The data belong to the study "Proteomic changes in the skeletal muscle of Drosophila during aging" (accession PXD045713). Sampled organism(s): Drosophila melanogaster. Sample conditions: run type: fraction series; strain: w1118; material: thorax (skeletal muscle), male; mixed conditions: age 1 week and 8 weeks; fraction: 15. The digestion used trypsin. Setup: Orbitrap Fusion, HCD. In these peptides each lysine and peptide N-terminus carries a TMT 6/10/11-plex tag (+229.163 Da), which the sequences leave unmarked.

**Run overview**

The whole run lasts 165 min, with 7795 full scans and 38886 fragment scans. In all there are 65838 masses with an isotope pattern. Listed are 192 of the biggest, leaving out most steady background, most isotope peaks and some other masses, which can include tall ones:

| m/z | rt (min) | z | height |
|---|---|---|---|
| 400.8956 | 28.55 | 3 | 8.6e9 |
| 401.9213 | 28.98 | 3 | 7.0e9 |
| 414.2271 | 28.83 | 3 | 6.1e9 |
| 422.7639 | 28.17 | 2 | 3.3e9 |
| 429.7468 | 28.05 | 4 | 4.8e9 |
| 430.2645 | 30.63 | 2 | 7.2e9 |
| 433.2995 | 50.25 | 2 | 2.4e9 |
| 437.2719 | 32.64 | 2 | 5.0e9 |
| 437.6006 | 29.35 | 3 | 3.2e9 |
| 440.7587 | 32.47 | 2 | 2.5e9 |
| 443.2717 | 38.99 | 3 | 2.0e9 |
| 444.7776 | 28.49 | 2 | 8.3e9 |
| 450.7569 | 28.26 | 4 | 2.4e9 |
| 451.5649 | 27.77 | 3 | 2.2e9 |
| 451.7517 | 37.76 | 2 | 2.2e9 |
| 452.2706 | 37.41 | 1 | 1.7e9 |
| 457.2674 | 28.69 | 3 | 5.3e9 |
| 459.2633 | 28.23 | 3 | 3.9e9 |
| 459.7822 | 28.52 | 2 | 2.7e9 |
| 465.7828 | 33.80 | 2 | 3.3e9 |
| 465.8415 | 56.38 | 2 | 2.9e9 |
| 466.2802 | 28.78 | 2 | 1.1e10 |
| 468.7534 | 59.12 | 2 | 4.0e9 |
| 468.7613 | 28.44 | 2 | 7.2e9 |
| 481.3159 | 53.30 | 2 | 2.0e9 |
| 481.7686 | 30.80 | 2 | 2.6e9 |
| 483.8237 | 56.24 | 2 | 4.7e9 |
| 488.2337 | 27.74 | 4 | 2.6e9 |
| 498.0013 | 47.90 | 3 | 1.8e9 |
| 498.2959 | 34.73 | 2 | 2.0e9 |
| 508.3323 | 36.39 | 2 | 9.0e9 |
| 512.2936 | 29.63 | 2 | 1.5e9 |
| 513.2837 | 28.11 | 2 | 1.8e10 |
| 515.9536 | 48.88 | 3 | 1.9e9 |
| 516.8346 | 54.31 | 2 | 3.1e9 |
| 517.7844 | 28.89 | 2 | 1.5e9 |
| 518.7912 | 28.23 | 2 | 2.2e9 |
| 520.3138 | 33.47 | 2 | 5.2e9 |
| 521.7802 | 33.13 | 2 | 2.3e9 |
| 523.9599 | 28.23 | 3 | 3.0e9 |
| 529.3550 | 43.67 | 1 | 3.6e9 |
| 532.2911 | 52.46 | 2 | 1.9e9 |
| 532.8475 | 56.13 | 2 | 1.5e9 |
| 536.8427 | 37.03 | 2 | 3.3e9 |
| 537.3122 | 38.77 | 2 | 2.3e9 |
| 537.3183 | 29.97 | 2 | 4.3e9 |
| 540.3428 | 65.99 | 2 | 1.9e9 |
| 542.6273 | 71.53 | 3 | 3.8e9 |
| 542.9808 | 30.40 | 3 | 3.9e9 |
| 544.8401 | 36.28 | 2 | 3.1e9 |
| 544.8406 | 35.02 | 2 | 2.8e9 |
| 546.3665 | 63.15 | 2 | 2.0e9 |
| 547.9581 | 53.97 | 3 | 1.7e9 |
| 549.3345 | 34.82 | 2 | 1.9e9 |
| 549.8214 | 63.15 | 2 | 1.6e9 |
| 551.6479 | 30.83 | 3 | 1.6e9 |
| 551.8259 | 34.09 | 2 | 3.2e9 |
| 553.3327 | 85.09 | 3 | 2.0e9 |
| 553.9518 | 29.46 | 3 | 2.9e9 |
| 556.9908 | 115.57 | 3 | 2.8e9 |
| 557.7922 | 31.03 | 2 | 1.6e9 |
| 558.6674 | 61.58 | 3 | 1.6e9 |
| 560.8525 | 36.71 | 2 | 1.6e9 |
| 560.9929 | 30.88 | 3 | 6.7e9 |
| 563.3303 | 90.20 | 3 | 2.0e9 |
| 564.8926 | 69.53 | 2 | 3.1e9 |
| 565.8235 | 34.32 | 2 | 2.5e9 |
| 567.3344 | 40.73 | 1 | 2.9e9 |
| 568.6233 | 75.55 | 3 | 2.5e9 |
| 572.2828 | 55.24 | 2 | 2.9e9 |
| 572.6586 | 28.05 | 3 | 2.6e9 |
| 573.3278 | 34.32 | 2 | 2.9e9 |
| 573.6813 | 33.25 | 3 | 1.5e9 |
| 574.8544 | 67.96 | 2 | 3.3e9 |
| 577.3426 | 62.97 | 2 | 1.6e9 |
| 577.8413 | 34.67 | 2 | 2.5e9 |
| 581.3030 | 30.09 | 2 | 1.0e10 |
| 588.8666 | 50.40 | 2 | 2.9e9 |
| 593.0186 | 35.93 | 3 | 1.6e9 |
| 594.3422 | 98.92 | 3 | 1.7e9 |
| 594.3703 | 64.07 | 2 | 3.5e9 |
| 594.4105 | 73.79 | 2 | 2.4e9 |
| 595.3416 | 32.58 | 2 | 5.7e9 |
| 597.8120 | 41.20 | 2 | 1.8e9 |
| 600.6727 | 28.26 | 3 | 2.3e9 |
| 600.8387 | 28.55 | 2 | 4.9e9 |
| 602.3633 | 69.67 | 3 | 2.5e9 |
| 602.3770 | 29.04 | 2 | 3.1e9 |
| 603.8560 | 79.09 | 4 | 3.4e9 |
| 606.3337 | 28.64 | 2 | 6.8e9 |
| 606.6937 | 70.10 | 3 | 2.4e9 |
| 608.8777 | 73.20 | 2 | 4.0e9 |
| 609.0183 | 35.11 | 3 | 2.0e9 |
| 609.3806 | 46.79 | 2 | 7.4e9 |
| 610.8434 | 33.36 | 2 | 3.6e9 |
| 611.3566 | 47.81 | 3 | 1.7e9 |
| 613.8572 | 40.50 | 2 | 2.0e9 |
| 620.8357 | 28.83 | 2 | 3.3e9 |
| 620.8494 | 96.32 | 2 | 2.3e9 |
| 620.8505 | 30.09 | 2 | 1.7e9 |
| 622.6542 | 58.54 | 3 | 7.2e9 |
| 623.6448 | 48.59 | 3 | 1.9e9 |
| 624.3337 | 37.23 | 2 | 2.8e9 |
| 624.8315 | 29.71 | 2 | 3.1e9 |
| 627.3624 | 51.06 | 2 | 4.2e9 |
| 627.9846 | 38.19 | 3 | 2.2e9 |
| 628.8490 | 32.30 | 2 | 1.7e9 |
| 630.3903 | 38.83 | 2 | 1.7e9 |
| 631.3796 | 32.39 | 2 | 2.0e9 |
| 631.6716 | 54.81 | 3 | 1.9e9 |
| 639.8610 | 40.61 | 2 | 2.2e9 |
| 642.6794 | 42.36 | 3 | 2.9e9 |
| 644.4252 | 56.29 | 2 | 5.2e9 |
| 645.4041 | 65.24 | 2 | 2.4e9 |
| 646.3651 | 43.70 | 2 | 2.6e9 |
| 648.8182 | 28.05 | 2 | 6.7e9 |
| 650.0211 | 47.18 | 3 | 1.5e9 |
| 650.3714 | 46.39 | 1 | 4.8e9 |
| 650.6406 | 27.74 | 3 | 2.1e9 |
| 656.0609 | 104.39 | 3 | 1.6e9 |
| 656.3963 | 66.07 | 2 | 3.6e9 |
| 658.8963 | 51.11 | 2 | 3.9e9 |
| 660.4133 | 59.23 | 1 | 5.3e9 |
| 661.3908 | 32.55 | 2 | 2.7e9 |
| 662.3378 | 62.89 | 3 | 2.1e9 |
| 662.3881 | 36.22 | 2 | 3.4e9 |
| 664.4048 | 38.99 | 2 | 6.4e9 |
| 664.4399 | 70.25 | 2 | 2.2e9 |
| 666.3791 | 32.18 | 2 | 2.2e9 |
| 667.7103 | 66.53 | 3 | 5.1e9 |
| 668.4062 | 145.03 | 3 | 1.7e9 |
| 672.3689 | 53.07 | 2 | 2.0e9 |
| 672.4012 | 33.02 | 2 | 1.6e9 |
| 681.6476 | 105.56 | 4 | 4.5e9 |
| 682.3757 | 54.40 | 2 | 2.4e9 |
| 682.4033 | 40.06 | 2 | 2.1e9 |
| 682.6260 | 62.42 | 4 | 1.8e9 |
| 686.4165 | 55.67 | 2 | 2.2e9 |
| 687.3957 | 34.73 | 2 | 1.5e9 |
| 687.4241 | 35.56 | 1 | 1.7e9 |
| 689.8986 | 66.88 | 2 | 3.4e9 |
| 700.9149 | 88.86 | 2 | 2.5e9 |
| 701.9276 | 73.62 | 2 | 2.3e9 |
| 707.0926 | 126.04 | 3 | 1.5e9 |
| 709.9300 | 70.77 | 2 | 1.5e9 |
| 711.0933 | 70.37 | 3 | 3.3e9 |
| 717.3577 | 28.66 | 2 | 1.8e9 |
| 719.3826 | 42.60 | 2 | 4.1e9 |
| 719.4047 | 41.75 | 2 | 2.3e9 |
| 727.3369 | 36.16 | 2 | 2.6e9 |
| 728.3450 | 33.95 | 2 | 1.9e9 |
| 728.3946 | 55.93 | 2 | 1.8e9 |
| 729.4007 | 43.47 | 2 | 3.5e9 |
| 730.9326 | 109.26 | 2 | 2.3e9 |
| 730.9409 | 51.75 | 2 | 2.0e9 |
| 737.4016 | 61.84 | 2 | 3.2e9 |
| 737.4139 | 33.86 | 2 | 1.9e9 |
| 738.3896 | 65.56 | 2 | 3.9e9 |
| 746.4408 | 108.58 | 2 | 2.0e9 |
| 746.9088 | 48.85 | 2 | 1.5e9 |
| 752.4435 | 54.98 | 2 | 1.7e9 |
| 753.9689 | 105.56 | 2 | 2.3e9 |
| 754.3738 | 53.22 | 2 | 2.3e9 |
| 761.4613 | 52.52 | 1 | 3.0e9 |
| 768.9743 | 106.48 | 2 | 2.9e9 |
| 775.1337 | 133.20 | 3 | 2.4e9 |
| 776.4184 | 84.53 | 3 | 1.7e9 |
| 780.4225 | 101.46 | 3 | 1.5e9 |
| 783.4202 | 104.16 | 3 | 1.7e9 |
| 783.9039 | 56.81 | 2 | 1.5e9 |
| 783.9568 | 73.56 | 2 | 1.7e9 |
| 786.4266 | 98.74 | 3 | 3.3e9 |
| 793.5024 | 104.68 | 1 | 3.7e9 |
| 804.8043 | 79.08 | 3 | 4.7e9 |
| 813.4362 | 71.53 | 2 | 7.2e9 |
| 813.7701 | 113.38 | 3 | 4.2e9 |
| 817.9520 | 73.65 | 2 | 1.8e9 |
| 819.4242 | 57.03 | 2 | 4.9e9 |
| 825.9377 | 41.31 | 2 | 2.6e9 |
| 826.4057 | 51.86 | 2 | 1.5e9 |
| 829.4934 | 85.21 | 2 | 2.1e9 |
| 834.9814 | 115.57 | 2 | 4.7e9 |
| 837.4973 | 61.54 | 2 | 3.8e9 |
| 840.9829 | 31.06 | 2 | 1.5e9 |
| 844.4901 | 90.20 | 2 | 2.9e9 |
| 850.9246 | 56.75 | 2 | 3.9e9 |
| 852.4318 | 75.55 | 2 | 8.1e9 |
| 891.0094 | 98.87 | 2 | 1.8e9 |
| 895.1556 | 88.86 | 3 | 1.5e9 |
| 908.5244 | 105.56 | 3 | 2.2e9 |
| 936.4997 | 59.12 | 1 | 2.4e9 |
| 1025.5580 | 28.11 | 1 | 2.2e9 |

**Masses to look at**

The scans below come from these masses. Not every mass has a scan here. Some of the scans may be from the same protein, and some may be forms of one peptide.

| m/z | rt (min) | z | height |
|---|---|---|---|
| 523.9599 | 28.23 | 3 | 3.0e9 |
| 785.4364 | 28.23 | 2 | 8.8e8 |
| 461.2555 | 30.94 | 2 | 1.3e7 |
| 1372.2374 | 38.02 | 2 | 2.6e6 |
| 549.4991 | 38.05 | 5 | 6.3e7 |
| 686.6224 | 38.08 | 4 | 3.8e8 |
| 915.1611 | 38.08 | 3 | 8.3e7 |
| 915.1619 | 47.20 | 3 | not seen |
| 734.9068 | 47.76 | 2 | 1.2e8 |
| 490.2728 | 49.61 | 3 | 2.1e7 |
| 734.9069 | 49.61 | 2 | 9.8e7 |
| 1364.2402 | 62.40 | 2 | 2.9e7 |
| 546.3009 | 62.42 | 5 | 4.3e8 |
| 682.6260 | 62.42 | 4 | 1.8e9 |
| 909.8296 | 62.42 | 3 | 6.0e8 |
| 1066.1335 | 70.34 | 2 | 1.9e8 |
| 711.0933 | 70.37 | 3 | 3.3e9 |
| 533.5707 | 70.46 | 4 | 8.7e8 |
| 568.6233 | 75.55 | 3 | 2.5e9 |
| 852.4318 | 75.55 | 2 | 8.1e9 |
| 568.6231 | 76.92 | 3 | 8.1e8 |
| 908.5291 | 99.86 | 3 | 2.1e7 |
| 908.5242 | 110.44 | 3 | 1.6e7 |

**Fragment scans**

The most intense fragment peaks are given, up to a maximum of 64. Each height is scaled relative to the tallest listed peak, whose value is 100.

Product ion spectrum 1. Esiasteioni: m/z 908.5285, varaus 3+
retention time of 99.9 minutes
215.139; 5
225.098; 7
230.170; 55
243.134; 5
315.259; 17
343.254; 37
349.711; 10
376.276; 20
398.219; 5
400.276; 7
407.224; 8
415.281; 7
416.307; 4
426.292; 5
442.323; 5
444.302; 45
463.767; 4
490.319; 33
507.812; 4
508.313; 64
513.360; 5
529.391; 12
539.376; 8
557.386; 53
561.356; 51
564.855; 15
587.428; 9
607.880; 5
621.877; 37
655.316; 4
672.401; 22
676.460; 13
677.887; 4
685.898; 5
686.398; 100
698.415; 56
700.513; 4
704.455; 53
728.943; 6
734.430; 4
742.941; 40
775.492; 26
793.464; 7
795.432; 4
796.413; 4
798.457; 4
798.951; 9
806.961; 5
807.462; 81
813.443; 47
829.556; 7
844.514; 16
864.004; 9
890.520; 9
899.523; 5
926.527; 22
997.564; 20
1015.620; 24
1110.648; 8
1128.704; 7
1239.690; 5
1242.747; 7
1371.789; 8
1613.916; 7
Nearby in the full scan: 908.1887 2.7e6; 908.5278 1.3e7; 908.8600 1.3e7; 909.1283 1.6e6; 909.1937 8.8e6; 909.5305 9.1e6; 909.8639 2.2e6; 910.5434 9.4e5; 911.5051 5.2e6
Fragment assignments: y1 +K at 376.276; y2 +N at 490.319; y3 +A at 561.356; y4 +H at 698.415; y4^2+ at 349.711; y5 +D at 813.443; y5^2+ at 407.224; y6 +L at 926.527; y6^2+ at 463.767; y7 +A at 997.564; y8 +I at 1110.648; y9 +E at 1239.690; b1 +K at 587.428; b2 +L at 700.513; b3 +E at 829.556; b3^2+ at 415.281; b5 +AD at 1015.620; b5^2+ at 508.313; b6 +I at 1128.704; b6^2+ at 564.855; b7 +N at 1242.747; b7^2+ at 621.877; b8 +E at 1371.789; b8^2+ at 686.398; b9^2+ +L at 742.941; b10 +E at 1613.916; b10^2+ at 807.462; b11^2+ +I at 864.004; b12^2+ +A at 899.523; y5-H2O at 795.432; y5-NH3 at 796.413; y5-H2O^2+ at 398.219; b8-NH3^2+ at 677.887; b9-NH3^2+ at 734.430; b10-H2O^2+ at 798.457; b10-NH3^2+ at 798.951; b12-H2O^2+ at 890.520; int LE-CO at 215.139; int LE at 243.134; intact tag at 230.170
Rank 1: KLEADINELEIALDHANK
Reliability: 90%
Other possibilities: none close

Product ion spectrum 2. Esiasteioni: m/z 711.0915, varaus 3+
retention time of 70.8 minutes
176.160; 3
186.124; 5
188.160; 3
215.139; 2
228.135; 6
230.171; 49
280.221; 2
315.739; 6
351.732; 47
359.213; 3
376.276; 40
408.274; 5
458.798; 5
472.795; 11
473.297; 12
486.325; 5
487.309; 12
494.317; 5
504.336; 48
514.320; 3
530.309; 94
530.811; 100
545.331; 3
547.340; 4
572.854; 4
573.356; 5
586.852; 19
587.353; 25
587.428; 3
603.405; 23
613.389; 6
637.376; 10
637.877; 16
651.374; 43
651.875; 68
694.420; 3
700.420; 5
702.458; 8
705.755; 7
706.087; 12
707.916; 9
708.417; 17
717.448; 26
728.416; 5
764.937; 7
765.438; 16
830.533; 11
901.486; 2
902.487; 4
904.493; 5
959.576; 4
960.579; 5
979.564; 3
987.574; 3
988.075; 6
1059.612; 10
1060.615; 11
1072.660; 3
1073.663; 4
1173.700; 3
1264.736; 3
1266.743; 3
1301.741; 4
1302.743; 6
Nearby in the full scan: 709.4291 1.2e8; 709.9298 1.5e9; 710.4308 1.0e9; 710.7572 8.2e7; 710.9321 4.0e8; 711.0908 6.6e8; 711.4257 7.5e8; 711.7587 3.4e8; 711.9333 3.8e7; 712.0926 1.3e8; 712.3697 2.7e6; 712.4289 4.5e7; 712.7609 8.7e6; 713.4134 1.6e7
Fragment assignments: y1 +K at 376.276; y2 +Q at 504.336; y3 +V at 603.405; y4 +N at 717.448; y5 +L at 830.533; y6 +E at 959.576; y7 +L at 1072.660; b1 +K at 587.428; b2 +D at 702.458; b2^2+ at 351.732; b3^2+ +I at 408.274; b4^2+ +E at 472.795; b5 +D at 1059.612; b5^2+ at 530.309; b6^2+ +L at 586.852; b7 +E at 1301.741; b7^2+ at 651.374; b8^2+ +L at 707.916; b9^2+ +N at 764.937; y2-H2O at 486.325; y2-NH3 at 487.309; y4-NH3 at 700.420; int LN at 228.135; intact tag at 230.171; b4^2+ isotope at 473.297; b5^2+ isotope at 530.811; b6^2+ isotope at 587.353; b7^2+ isotope at 651.875; y6 isotope at 960.579; b5 isotope at 1060.615; y7 isotope at 1073.663; b7 isotope at 1302.743
Rank 1: KDIEDLELNVQK
Reliability: 99%
Other possibilities: none close

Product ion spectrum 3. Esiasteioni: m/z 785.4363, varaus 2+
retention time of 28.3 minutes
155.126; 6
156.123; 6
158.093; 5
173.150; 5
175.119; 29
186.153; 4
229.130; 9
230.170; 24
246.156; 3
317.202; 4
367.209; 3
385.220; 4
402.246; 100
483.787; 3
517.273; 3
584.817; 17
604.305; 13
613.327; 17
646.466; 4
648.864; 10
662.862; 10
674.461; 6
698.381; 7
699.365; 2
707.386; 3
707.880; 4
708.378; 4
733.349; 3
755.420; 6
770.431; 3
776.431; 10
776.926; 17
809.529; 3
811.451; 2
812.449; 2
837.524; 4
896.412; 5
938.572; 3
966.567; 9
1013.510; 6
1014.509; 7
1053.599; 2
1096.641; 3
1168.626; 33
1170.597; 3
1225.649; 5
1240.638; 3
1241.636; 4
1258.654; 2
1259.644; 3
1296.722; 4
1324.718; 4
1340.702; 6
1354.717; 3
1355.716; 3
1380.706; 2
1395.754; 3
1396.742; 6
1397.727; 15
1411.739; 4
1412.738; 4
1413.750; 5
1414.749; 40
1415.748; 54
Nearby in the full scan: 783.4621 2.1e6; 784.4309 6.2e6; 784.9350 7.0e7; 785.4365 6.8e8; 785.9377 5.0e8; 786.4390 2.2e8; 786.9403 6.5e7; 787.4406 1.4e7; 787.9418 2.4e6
Fragment assignments: y1 +R at 175.119; y2 +A at 246.156; y4 +GV at 402.246; y5 +D at 517.273; y6 +S at 604.305; y7 +E at 733.349; y8 +Y at 896.412; b1 +S at 317.202; b2 +K at 674.461; b3 +Y at 837.524; b4 +E at 966.567; b5 +S at 1053.599; b6 +D at 1168.626; b6^2+ at 584.817; b7 +G at 1225.649; b7^2+ at 613.327; b8 +V at 1324.718; b8^2+ at 662.862; b9 +A at 1395.754; b9^2+ at 698.381; y1-NH3 at 158.093; y2-NH3 at 229.130; y4-NH3 at 385.220; a2 at 646.466; a3 at 809.529; a4 at 938.572; a8 at 1296.722; p-H2O^2+ at 776.431; p-NH3^2+ at 776.926; intact tag at 230.170
Rank 1: SKYESDGVAR
Reliability: 99%
Other possibilities: none close

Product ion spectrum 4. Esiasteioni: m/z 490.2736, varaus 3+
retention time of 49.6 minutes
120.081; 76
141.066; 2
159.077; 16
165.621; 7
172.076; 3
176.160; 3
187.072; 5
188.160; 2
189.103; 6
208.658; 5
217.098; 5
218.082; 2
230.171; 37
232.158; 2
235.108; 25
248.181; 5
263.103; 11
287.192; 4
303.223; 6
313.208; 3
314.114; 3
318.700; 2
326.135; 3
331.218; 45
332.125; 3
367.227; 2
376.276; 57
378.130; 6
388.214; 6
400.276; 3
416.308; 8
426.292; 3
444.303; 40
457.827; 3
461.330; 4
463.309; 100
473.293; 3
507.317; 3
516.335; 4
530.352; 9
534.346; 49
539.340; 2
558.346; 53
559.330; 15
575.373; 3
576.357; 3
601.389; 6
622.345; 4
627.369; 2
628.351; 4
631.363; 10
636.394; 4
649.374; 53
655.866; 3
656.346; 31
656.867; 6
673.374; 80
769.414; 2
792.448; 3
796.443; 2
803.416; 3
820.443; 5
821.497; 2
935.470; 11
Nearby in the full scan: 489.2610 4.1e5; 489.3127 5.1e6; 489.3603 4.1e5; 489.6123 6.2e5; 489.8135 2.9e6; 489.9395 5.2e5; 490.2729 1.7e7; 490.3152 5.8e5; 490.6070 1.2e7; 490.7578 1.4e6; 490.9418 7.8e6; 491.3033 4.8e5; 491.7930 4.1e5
Fragment assignments: y1 +K at 376.276; y2 +S at 463.309; y2^2+ at 232.158; y3 +A at 534.346; y4 +D at 649.374; y5 +F at 796.443; b1 +T at 331.218; b2 +L at 444.303; b3 +N at 558.346; b4 +D at 673.374; b5 +F at 820.443; b6 +D at 935.470; y3-H2O at 516.335; y4-H2O at 631.363; b2-H2O at 426.292; b4-NH3 at 656.346; b5-NH3 at 803.416; a1 at 303.223; a2 at 416.308; a3 at 530.352; a5 at 792.448; int AS-H2O at 141.066; int AS at 159.077; int DA at 187.072; int DF-CO at 235.108; int DF at 263.103; int DFD at 378.130; imm(F) at 120.081; intact tag at 230.171
Rank 1: TLNDFDASK
Reliability: 99%
Other possibilities: none close

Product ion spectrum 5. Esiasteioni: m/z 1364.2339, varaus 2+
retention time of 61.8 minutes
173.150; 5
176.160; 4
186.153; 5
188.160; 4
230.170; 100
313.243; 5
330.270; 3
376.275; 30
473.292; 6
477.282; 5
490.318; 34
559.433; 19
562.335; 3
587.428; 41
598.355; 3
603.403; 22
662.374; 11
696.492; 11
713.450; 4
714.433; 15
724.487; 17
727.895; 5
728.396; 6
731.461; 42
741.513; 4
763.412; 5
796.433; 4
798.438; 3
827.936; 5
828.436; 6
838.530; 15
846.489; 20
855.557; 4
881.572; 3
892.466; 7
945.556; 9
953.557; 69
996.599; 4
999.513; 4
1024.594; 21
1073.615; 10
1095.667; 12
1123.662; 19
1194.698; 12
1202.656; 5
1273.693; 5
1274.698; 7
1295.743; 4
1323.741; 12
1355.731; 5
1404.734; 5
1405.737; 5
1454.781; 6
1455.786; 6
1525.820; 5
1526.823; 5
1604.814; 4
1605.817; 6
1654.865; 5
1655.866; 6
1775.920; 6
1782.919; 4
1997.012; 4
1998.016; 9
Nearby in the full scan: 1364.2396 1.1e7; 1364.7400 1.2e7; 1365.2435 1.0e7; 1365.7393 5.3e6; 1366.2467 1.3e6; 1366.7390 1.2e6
Fragment assignments: y1 +K at 376.275; y2 +N at 490.318; y3 +L at 603.403; y4 +Q at 731.461; y5 +D at 846.489; y6 +V at 945.556; y7 +Q at 1073.615; y8 +E at 1202.656; y9 +A at 1273.693; y10 +M at 1404.734; y12 +AE at 1604.814; b1 +K at 587.428; b2 +H at 724.487; b3 +N at 838.530; b4 +D at 953.557; b5 +A at 1024.594; b6 +V at 1123.662; b7 +A at 1194.698; b8 +E at 1323.741; b9 +M at 1454.781; b9^2+ at 727.895; b10 +A at 1525.820; b10^2+ at 763.412; b11 +E at 1654.865; b11^2+ at 827.936; b12 +Q at 1782.919; b14 +VD at 1997.012; y2-NH3 at 473.292; y4-H2O at 713.450; y4-NH3 at 714.433; a1 at 559.433; a2 at 696.492; a5 at 996.599; a6 at 1095.667; a8 at 1295.743; p-NH3^2+ at 1355.731; intact tag at 230.170; b9^2+ isotope at 728.396; b11^2+ isotope at 828.436; y9 isotope at 1274.698; y10 isotope at 1405.737; b9 isotope at 1455.786; b10 isotope at 1526.823; y12 isotope at 1605.817; b11 isotope at 1655.866; b14 isotope at 1998.016
Rank 1: KHNDAVAEMAEQVDQLNK
Reliability: 99%
Other possibilities: none close

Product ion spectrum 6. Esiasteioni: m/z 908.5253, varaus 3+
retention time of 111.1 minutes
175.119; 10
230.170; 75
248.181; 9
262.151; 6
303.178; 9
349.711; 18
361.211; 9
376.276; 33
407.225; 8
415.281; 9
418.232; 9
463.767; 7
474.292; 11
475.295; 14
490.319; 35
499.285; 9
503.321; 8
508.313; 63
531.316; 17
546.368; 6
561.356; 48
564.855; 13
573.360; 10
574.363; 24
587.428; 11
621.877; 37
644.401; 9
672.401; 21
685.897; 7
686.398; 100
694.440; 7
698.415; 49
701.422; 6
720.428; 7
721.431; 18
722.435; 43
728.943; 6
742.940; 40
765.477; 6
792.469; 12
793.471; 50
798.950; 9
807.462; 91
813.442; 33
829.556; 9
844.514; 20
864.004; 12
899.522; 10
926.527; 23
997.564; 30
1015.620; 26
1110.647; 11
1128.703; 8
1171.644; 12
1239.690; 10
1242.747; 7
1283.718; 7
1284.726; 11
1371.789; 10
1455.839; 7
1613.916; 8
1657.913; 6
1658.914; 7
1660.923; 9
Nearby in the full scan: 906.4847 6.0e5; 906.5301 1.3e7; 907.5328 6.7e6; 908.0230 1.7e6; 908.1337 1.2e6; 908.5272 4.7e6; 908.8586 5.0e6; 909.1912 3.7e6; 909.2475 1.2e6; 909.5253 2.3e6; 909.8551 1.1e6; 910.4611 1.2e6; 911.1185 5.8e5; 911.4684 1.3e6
Same precursor as scan 1, but 11 min later. Shared peaks include scan 1's y4^2+, y5, y5^2+, y6, y6^2+, y7, y8 and y9.
Fragment assignments: y1 +K at 376.276; y2 +N at 490.319; y3 +A at 561.356; y4 +H at 698.415; y4^2+ at 349.711; y5 +D at 813.442; y5^2+ at 407.225; y6 +L at 926.527; y6^2+ at 463.767; y7 +A at 997.564; y7^2+ at 499.285; y8 +I at 1110.647; y9 +E at 1239.690; b1 +K at 587.428; b3 +LE at 829.556; b3^2+ at 415.281; b5 +AD at 1015.620; b5^2+ at 508.313; b6 +I at 1128.703; b6^2+ at 564.855; b7 +N at 1242.747; b7^2+ at 621.877; b8 +E at 1371.789; b8^2+ at 686.398; b9^2+ +L at 742.940; b10 +E at 1613.916; b10^2+ at 807.462; b11^2+ +I at 864.004; b12^2+ +A at 899.522; b10-NH3^2+ at 798.950; intact tag at 230.170
Rank 1: KLEADINELEIALDHANK
Reliability: 99%
Other possibilities: none close

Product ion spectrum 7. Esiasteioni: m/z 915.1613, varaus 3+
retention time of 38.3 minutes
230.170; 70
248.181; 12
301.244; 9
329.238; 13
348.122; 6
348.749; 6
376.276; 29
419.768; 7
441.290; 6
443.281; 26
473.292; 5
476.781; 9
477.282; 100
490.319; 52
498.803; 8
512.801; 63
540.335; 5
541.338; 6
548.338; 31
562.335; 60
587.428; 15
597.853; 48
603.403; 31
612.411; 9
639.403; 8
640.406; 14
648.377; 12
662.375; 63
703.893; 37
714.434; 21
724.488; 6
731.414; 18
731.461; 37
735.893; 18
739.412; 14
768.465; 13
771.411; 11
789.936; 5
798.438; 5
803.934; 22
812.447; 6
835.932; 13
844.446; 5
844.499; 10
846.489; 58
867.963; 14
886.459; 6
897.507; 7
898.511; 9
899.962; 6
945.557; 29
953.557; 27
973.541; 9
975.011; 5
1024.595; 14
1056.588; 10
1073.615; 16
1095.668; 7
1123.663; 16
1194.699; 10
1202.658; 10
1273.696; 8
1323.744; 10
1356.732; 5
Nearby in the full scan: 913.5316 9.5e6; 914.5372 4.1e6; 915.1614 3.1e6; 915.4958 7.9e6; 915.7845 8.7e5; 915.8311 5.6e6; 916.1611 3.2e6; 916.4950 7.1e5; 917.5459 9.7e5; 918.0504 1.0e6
Relative to scan 5, the neutral mass is about 16.01 Da heavier. The peaks in common include that scan's y2, y3, y4, y5, y6, y7, y8 and y9. Moved by the same mass, divided by the ion's charge: that scan's b9^2+ to 735.893, b10^2+ to 771.411, b11^2+ to 835.932.
Fragment assignments: y1 +K at 376.276; y2 +N at 490.319; y3 +L at 603.403; y4 +Q at 731.461; y5 +D at 846.489; y6 +V at 945.557; y7 +Q at 1073.615; y8 +E at 1202.658; y9 +A at 1273.696; b1 +K at 587.428; b2 +H at 724.488; b3^2+ +N at 419.768; b4 +D at 953.557; b4^2+ at 477.282; b5 +A at 1024.595; b5^2+ at 512.801; b6 +V at 1123.663; b6^2+ at 562.335; b7 +A at 1194.699; b7^2+ at 597.853; b8 +E at 1323.744; b8^2+ at 662.375; b9^2+ +M[Oxidation] at 735.893; b10^2+ +A at 771.411; b11^2+ +E at 835.932; b12^2+ +Q at 899.962; y2-NH3 at 473.292; y4-NH3 at 714.434; y7-NH3 at 1056.588; y10-CH4SO at 1356.732; a6 at 1095.668; int AEM[Oxidation] at 348.122; intact tag at 230.170
Rank 1: KHNDAVAEM[Oxidation]AEQVDQLNK
Reliability: 99%
Other possibilities: none close

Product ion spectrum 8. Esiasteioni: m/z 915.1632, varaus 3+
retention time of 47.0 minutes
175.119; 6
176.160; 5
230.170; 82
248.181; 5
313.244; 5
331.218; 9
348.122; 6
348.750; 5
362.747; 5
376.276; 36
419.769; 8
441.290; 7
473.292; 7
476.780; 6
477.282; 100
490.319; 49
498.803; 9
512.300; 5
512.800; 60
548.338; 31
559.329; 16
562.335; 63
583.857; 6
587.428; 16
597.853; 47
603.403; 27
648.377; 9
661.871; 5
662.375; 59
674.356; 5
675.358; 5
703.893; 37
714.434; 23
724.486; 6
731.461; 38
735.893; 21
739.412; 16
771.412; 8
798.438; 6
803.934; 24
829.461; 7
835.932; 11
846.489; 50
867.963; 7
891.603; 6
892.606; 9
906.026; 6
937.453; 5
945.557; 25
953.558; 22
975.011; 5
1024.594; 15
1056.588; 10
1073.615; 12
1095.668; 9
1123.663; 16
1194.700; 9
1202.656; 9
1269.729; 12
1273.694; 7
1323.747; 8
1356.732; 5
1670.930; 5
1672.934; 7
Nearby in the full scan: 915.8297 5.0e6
The same precursor as scan 7, but 9 min later. Shared peaks include that scan's y2, y3, y4, y5, y6, y7, y8 and y9.
Fragment assignments: y1 +K at 376.276; y2 +N at 490.319; y3 +L at 603.403; y4 +Q at 731.461; y5 +D at 846.489; y6 +V at 945.557; y7 +Q at 1073.615; y8 +E at 1202.656; y9 +A at 1273.694; b1 +K at 587.428; b2 +H at 724.486; b2^2+ at 362.747; b3^2+ +N at 419.769; b4 +D at 953.558; b4^2+ at 477.282; b5 +A at 1024.594; b5^2+ at 512.800; b6 +V at 1123.663; b6^2+ at 562.335; b7 +A at 1194.700; b7^2+ at 597.853; b8 +E at 1323.747; b8^2+ at 662.375; b9^2+ +M[Oxidation] at 735.893; b10^2+ +A at 771.412; b11^2+ +E at 835.932; y2-NH3 at 473.292; y4-NH3 at 714.434; y5-NH3 at 829.461; y7-NH3 at 1056.588; y10-CH4SO at 1356.732; a6 at 1095.668; int AEM[Oxidation] at 348.122; intact tag at 230.170
Rank 1: KHNDAVAEM[Oxidation]AEQVDQLNK
Reliability: 99%
Other possibilities: none close

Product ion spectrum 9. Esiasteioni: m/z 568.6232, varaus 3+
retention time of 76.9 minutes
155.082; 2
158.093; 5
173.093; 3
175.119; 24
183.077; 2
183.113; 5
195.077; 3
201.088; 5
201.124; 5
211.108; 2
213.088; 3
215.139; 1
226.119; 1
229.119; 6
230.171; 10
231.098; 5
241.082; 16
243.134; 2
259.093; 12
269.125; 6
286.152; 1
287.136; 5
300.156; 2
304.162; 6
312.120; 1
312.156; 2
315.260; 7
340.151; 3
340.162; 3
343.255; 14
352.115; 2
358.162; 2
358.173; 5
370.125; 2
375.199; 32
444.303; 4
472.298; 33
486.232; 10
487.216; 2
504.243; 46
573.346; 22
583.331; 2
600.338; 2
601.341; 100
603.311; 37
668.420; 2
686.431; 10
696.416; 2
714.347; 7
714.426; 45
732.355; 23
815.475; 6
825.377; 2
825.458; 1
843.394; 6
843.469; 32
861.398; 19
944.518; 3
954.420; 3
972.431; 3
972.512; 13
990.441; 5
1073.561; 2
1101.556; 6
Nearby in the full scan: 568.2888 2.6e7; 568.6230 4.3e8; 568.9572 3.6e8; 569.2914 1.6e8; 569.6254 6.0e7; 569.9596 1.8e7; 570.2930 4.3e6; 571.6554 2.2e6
Fragment assignments: y1 +R at 175.119; y2 +E at 304.162; y3 +A at 375.199; y4 +E at 504.243; y5 +V at 603.311; y6 +E at 732.355; y7 +E at 861.398; y8 +E at 990.441; b1 +I at 343.255; b2 +E at 472.298; b3 +E at 601.341; b4 +L at 714.426; b5 +E at 843.469; b6 +E at 972.512; b7 +E at 1101.556; y1-NH3 at 158.093; y2-H2O at 286.152; y2-NH3 at 287.136; y3-NH3 at 358.173; y4-H2O at 486.232; y4-NH3 at 487.216; y6-H2O at 714.347; y7-H2O at 843.394; y8-H2O at 972.431; b3-H2O at 583.331; b4-H2O at 696.416; b5-H2O at 825.458; a1 at 315.260; a2 at 444.303; a3 at 573.346; a4 at 686.431; a5 at 815.475; a6 at 944.518; a7 at 1073.561; int EA-CO at 173.093; int EA-H2O at 183.077; int EA at 201.088; int EV-CO at 201.124; int EV-H2O at 211.108; int EL-CO at 215.139; int EV at 229.119; int EE-CO at 231.098; int EE-H2O at 241.082; int EL at 243.134; int EE at 259.093; int VEA at 300.156; int EEV-H2O at 340.151; int EEV at 358.162; intact tag at 230.171
Rank 1: IEELEEEVEAER
Reliability: 99%
Other possibilities: none close

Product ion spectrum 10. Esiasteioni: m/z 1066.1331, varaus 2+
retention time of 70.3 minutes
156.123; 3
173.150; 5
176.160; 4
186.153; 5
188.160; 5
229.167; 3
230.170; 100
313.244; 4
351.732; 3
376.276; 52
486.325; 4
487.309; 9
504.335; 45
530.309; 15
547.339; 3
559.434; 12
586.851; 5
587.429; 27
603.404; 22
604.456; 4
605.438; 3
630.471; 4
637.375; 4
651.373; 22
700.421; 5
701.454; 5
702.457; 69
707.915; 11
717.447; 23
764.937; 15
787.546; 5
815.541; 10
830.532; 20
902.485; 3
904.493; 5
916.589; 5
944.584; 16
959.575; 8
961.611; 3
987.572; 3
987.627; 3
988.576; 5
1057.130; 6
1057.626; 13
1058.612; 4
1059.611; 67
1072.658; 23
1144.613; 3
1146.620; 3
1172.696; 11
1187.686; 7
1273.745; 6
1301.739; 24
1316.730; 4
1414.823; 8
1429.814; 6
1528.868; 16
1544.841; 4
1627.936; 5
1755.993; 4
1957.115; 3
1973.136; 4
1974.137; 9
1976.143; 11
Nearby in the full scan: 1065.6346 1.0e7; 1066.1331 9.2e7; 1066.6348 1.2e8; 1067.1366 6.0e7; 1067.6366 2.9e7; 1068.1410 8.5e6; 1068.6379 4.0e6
The same neutral mass as scan 2, at another charge and at about the same time. Recurring here: that scan's b9^2+, y1, y2, y3, y4, y5, y6 and y7.
Fragment assignments: y1 +K at 376.276; y2 +Q at 504.335; y3 +V at 603.404; y4 +N at 717.447; y5 +L at 830.532; y6 +E at 959.575; y7 +L at 1072.658; y8 +D at 1187.686; y9 +E at 1316.730; y10 +I at 1429.814; y11 +D at 1544.841; b1 +K at 587.429; b2 +D at 702.457; b3 +I at 815.541; b4 +E at 944.584; b5 +D at 1059.611; b6 +L at 1172.696; b6^2+ at 586.851; b7 +E at 1301.739; b7^2+ at 651.373; b8 +L at 1414.823; b8^2+ at 707.915; b9 +N at 1528.868; b9^2+ at 764.937; b10 +V at 1627.936; b11 +Q at 1755.993; y2-H2O at 486.325; y2-NH3 at 487.309; y4-NH3 at 700.421; a1 at 559.434; a3 at 787.546; a4 at 916.589; a7 at 1273.745; p-H2O^2+ at 1057.130; p-NH3^2+ at 1057.626; intact tag at 230.170
Rank 1: KDIEDLELNVQK
Reliability: 99%
Other possibilities: none close

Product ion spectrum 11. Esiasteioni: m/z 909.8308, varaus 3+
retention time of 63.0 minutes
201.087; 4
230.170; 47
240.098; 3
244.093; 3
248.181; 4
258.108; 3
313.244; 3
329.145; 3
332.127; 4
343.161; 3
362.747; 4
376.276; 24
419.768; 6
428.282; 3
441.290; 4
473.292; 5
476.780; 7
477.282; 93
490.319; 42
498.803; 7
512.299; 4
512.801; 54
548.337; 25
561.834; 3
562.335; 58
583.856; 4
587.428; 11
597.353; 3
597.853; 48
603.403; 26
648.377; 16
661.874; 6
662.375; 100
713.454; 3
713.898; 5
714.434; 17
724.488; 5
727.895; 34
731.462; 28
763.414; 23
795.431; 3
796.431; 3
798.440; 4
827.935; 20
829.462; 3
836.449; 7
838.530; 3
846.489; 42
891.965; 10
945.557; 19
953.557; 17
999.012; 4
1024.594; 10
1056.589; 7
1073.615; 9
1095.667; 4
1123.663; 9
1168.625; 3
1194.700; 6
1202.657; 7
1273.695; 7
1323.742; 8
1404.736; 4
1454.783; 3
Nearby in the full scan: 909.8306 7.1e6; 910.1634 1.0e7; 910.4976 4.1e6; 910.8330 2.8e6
Same neutral mass as scan 5, at another charge. The peaks in common include scan 5's y3, y4, y5, y6, y7, y8, y9 and y10.
Fragment assignments: y1 +K at 376.276; y2 +N at 490.319; y3 +L at 603.403; y4 +Q at 731.462; y5 +D at 846.489; y6 +V at 945.557; y7 +Q at 1073.615; y8 +E at 1202.657; y9 +A at 1273.695; y10 +M at 1404.736; b1 +K at 587.428; b2 +H at 724.488; b2^2+ at 362.747; b3 +N at 838.530; b3^2+ at 419.768; b4 +D at 953.557; b4^2+ at 477.282; b5 +A at 1024.594; b5^2+ at 512.801; b6 +V at 1123.663; b6^2+ at 562.335; b7 +A at 1194.700; b7^2+ at 597.853; b8 +E at 1323.742; b8^2+ at 662.375; b9 +M at 1454.783; b9^2+ at 727.895; b10^2+ +A at 763.414; b11^2+ +E at 827.935; b12^2+ +Q at 891.965; b14^2+ +VD at 999.012; y2-NH3 at 473.292; y4-H2O at 713.454; y4-NH3 at 714.434; y5-NH3 at 829.462; y7-NH3 at 1056.589; a6 at 1095.667; int AE at 201.087; int EQ-H2O at 240.098; int DQ at 244.093; int EQ at 258.108; int AEQ at 329.145; int AEM at 332.127; int QVD at 343.161; intact tag at 230.170
Rank 1: KHNDAVAEMAEQVDQLNK
Reliability: 99%
Other possibilities: none close

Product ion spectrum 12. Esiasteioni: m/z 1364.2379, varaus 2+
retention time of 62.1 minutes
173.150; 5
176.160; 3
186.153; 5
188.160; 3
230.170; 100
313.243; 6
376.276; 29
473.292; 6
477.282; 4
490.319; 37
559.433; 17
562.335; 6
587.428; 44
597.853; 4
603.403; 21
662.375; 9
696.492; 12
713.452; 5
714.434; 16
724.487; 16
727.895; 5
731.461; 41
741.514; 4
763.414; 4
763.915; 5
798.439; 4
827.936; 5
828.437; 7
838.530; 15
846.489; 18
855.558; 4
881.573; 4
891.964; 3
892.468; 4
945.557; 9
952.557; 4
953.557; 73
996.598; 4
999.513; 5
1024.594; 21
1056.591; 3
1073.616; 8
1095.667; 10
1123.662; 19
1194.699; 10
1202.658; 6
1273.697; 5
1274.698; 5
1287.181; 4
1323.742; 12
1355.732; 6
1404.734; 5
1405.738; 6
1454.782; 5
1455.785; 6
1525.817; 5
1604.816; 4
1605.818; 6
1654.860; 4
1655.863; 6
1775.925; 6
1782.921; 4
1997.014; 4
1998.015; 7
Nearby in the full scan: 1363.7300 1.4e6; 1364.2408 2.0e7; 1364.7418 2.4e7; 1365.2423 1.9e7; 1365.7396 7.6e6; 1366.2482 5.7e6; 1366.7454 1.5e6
Same precursor as scan 5 and at about the same time. The peaks in common include scan 5's y4, y5, y6, y7, y8, y9, y10 and y12.
Fragment assignments: y1 +K at 376.276; y2 +N at 490.319; y3 +L at 603.403; y4 +Q at 731.461; y5 +D at 846.489; y6 +V at 945.557; y7 +Q at 1073.616; y8 +E at 1202.658; y9 +A at 1273.697; y10 +M at 1404.734; y12 +AE at 1604.816; b1 +K at 587.428; b2 +H at 724.487; b3 +N at 838.530; b4 +D at 953.557; b5 +A at 1024.594; b6 +V at 1123.662; b7 +A at 1194.699; b8 +E at 1323.742; b9 +M at 1454.782; b9^2+ at 727.895; b10 +A at 1525.817; b10^2+ at 763.414; b11 +E at 1654.860; b11^2+ at 827.936; b12 +Q at 1782.921; b12^2+ at 891.964; b14 +VD at 1997.014; y2-NH3 at 473.292; y4-H2O at 713.452; y4-NH3 at 714.434; y7-NH3 at 1056.591; a1 at 559.433; a2 at 696.492; a5 at 996.598; a6 at 1095.667; p-NH3^2+ at 1355.732; intact tag at 230.170; b10^2+ isotope at 763.915; b11^2+ isotope at 828.437; b12^2+ isotope at 892.468; y9 isotope at 1274.698; y10 isotope at 1405.738; b9 isotope at 1455.785; y12 isotope at 1605.818; b11 isotope at 1655.863; b14 isotope at 1998.015
Rank 1: KHNDAVAEMAEQVDQLNK
Reliability: 99%
Other possibilities: none close

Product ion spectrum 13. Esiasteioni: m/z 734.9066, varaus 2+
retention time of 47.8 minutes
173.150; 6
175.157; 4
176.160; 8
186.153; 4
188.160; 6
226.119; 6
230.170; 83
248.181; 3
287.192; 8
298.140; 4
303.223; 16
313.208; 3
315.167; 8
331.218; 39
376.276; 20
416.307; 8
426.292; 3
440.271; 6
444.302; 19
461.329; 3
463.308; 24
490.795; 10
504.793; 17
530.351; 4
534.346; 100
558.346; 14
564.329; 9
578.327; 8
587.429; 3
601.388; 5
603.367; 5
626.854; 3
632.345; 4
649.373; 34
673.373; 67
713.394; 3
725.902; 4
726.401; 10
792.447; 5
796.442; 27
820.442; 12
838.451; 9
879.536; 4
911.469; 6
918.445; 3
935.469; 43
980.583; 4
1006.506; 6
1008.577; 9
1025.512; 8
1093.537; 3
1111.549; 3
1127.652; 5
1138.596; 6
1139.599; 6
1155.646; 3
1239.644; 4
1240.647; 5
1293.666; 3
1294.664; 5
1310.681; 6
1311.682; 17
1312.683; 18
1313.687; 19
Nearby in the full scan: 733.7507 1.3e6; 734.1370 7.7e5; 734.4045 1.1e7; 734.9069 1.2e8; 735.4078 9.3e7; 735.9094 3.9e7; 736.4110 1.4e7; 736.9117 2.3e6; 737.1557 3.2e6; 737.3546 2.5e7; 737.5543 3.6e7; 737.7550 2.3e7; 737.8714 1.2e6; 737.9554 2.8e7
The same neutral mass as scan 4, at another charge, but 2 min earlier. Recurring here: scan 4's b4, b5, b6, y1, y2, y3, y4 and y5.
Fragment assignments: y1 +K at 376.276; y2 +S at 463.308; y3 +A at 534.346; y4 +D at 649.373; y5 +F at 796.442; y6 +D at 911.469; y7 +N at 1025.512; y8 +L at 1138.596; b1 +T at 331.218; b2 +L at 444.302; b3 +N at 558.346; b4 +D at 673.373; b5 +F at 820.442; b6 +D at 935.469; b7 +A at 1006.506; b8 +S at 1093.537; y4-NH3 at 632.345; b2-H2O at 426.292; b6-NH3 at 918.445; a1 at 303.223; a2 at 416.307; a3 at 530.351; a5 at 792.447; p-H2O^2+ at 725.902; p-NH3^2+ at 726.401; intact tag at 230.170; y8 isotope at 1139.599
Rank 1: TLNDFDASK
Reliability: 99%
Other possibilities: none close

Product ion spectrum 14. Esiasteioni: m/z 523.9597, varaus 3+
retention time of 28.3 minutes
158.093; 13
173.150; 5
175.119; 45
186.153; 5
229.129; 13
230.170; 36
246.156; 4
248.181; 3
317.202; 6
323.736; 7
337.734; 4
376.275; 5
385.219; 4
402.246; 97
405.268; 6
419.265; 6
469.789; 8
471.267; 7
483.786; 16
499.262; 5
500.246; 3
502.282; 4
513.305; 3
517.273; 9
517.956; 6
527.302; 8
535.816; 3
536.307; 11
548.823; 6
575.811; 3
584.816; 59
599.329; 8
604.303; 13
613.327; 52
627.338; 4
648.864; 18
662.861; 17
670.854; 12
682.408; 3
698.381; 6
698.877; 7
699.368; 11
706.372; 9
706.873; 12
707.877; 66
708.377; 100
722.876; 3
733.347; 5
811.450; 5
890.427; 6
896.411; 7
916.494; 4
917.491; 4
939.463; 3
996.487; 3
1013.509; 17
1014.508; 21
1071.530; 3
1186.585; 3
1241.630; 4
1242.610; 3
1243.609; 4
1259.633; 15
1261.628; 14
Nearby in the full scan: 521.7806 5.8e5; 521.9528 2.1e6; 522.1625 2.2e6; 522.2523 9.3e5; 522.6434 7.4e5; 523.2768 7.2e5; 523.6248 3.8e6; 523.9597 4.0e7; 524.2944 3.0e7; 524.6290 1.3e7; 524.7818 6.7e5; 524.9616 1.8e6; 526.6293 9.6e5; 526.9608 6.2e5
Same neutral mass as scan 3, in a different charge state and at about the same time. The peaks in common include scan 3's b9^2+, y1, y2, y4, y5, y6, y7 and y8.
Fragment assignments: y1 +R at 175.119; y2 +A at 246.156; y4 +GV at 402.246; y5 +D at 517.273; y6 +S at 604.303; y7 +E at 733.347; y8 +Y at 896.411; y9^2+ +K at 627.338; b1 +S at 317.202; b2^2+ +K at 337.734; b3^2+ +Y at 419.265; b4^2+ +E at 483.786; b5^2+ +S at 527.302; b6^2+ +D at 584.816; b7^2+ +G at 613.327; b8^2+ +V at 662.861; b9^2+ +A at 698.381; y1-NH3 at 158.093; y2-NH3 at 229.129; y4-NH3 at 385.219; y5-H2O at 499.262; y5-NH3 at 500.246; b6-H2O^2+ at 575.811; p-H2O^3+ at 517.956; intact tag at 230.170; b9^2+ isotope at 698.877
Rank 1: SKYESDGVAR
Reliability: 99%
Other possibilities: none close

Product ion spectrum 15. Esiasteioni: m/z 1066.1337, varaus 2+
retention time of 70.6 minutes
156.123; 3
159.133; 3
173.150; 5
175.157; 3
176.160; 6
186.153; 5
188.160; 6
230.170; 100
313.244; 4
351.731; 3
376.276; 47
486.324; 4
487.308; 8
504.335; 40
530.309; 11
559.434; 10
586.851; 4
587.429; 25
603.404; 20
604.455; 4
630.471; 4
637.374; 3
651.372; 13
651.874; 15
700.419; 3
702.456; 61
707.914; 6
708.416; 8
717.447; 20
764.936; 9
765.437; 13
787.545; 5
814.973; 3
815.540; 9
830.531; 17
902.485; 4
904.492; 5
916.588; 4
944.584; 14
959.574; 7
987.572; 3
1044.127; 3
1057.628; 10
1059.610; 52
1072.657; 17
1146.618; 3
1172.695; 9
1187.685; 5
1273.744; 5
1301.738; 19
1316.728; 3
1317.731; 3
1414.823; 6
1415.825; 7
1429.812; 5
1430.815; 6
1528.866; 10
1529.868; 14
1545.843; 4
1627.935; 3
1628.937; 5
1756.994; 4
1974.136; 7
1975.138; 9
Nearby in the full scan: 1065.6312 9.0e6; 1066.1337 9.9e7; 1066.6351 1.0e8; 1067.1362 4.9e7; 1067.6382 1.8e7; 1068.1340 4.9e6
Same neutral mass as scan 2, at another charge and at about the same time. Shared peaks include that scan's b9^2+, y1, y2, y3, y4, y5, y6 and y7.
Fragment assignments: y1 +K at 376.276; y2 +Q at 504.335; y3 +V at 603.404; y4 +N at 717.447; y5 +L at 830.531; y6 +E at 959.574; y7 +L at 1072.657; y8 +D at 1187.685; y9 +E at 1316.728; y10 +I at 1429.812; b1 +K at 587.429; b2 +D at 702.456; b3 +I at 815.540; b4 +E at 944.584; b5 +D at 1059.610; b6 +L at 1172.695; b6^2+ at 586.851; b7 +E at 1301.738; b7^2+ at 651.372; b8 +L at 1414.823; b8^2+ at 707.914; b9 +N at 1528.866; b9^2+ at 764.936; b10 +V at 1627.935; y2-H2O at 486.324; y2-NH3 at 487.308; y4-NH3 at 700.419; a1 at 559.434; a3 at 787.545; a4 at 916.588; a7 at 1273.744; p-NH3^2+ at 1057.628; intact tag at 230.170; b7^2+ isotope at 651.874; b8^2+ isotope at 708.416; b9^2+ isotope at 765.437; y9 isotope at 1317.731; b8 isotope at 1415.825; y10 isotope at 1430.815; b9 isotope at 1529.868; b10 isotope at 1628.937
Rank 1: KDIEDLELNVQK
Reliability: 99%
Other possibilities: none close

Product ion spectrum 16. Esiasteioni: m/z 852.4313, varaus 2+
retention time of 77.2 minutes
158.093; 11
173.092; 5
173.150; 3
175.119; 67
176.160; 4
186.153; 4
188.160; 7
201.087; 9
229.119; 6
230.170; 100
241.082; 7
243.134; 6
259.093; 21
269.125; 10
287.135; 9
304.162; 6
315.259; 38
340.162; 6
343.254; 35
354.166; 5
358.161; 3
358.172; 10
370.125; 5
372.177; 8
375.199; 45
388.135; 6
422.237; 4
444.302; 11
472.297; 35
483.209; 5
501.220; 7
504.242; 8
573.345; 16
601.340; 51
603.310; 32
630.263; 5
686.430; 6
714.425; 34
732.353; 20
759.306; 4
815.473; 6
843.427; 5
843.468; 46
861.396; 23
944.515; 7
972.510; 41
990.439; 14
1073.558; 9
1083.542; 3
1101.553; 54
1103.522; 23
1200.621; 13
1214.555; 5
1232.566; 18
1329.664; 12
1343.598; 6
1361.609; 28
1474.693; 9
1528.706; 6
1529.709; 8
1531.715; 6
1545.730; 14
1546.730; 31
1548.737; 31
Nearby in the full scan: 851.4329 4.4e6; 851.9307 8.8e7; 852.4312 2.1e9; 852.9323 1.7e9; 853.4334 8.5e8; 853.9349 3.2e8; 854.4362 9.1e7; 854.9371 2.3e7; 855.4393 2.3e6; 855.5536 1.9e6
The same neutral mass as scan 9, in a different charge state and at about the same time. Shared peaks include that scan's y1, y2, y3, y4, y5, y6, y7 and y8.
Fragment assignments: y1 +R at 175.119; y2 +E at 304.162; y3 +A at 375.199; y4 +E at 504.242; y5 +V at 603.310; y6 +E at 732.353; y7 +E at 861.396; y8 +E at 990.439; y9 +L at 1103.522; y10 +E at 1232.566; y11 +E at 1361.609; b1 +I at 343.254; b2 +E at 472.297; b3 +E at 601.340; b4 +L at 714.425; b5 +E at 843.468; b6 +E at 972.510; b7 +E at 1101.553; b8 +V at 1200.621; b9 +E at 1329.664; y1-NH3 at 158.093; y2-NH3 at 287.135; y3-NH3 at 358.172; y10-H2O at 1214.555; y11-H2O at 1343.598; b7-H2O at 1083.542; a1 at 315.259; a2 at 444.302; a3 at 573.345; a4 at 686.430; a5 at 815.473; a6 at 944.515; a7 at 1073.558; p-H2O^2+ at 843.427; int EA-CO at 173.092; int EA at 201.087; int EV at 229.119; int EE-H2O at 241.082; int EL at 243.134; int EE at 259.093; int EEL-H2O at 354.166; int EEV at 358.161; int EEE-H2O at 370.125; int EEL at 372.177; int EEE at 388.135; int EELE at 501.220; intact tag at 230.170
Rank 1: IEELEEEVEAER
Reliability: 99%
Other possibilities: none close

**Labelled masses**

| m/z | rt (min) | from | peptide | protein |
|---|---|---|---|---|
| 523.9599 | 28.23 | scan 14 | SKYESDGVAR | Mhc |
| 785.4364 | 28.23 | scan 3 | SKYESDGVAR | Mhc |
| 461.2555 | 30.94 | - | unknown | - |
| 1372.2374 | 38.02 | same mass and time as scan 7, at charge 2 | KHNDAVAEM[Oxidation]AEQVDQLNK | Mhc |
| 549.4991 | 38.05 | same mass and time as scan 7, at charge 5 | KHNDAVAEM[Oxidation]AEQVDQLNK | Mhc |
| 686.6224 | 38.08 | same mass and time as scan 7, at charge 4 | KHNDAVAEM[Oxidation]AEQVDQLNK | Mhc |
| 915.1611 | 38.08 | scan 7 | KHNDAVAEM[Oxidation]AEQVDQLNK | Mhc |
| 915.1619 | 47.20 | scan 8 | KHNDAVAEM[Oxidation]AEQVDQLNK | Mhc |
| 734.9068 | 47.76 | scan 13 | TLNDFDASK | Mhc |
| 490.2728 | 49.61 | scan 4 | TLNDFDASK | Mhc |
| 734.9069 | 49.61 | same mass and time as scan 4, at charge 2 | TLNDFDASK | Mhc |
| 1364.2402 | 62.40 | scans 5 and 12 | KHNDAVAEMAEQVDQLNK | Mhc |
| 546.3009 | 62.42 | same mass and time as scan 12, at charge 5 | KHNDAVAEMAEQVDQLNK | Mhc |
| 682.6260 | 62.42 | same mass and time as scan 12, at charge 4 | KHNDAVAEMAEQVDQLNK | Mhc |
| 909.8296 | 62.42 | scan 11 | KHNDAVAEMAEQVDQLNK | Mhc |
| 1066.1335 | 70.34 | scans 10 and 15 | KDIEDLELNVQK | Mhc |
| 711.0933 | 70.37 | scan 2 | KDIEDLELNVQK | Mhc |
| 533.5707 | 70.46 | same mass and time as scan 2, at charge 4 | KDIEDLELNVQK | Mhc |
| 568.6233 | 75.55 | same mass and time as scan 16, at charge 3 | IEELEEEVEAER | Mhc |
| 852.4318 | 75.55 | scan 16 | IEELEEEVEAER | Mhc |
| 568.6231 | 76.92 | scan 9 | IEELEEEVEAER | Mhc |
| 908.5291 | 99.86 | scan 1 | KLEADINELEIALDHANK | Mhc |
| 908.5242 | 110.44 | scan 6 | KLEADINELEIALDHANK | Mhc |

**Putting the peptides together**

- Scans 1, 2, 3, 4, 5, 6, 7, 8, 9, 10, 11, 12, 13, 14, 15 and 16: 6 peptides of Myosin heavy chain, muscle (Mhc, P05661). These scans cover residues 951-962, 1114-1125, 1194-1211, 1268-1276, 1372-1381 and 1616-1633 of its 1962 residues.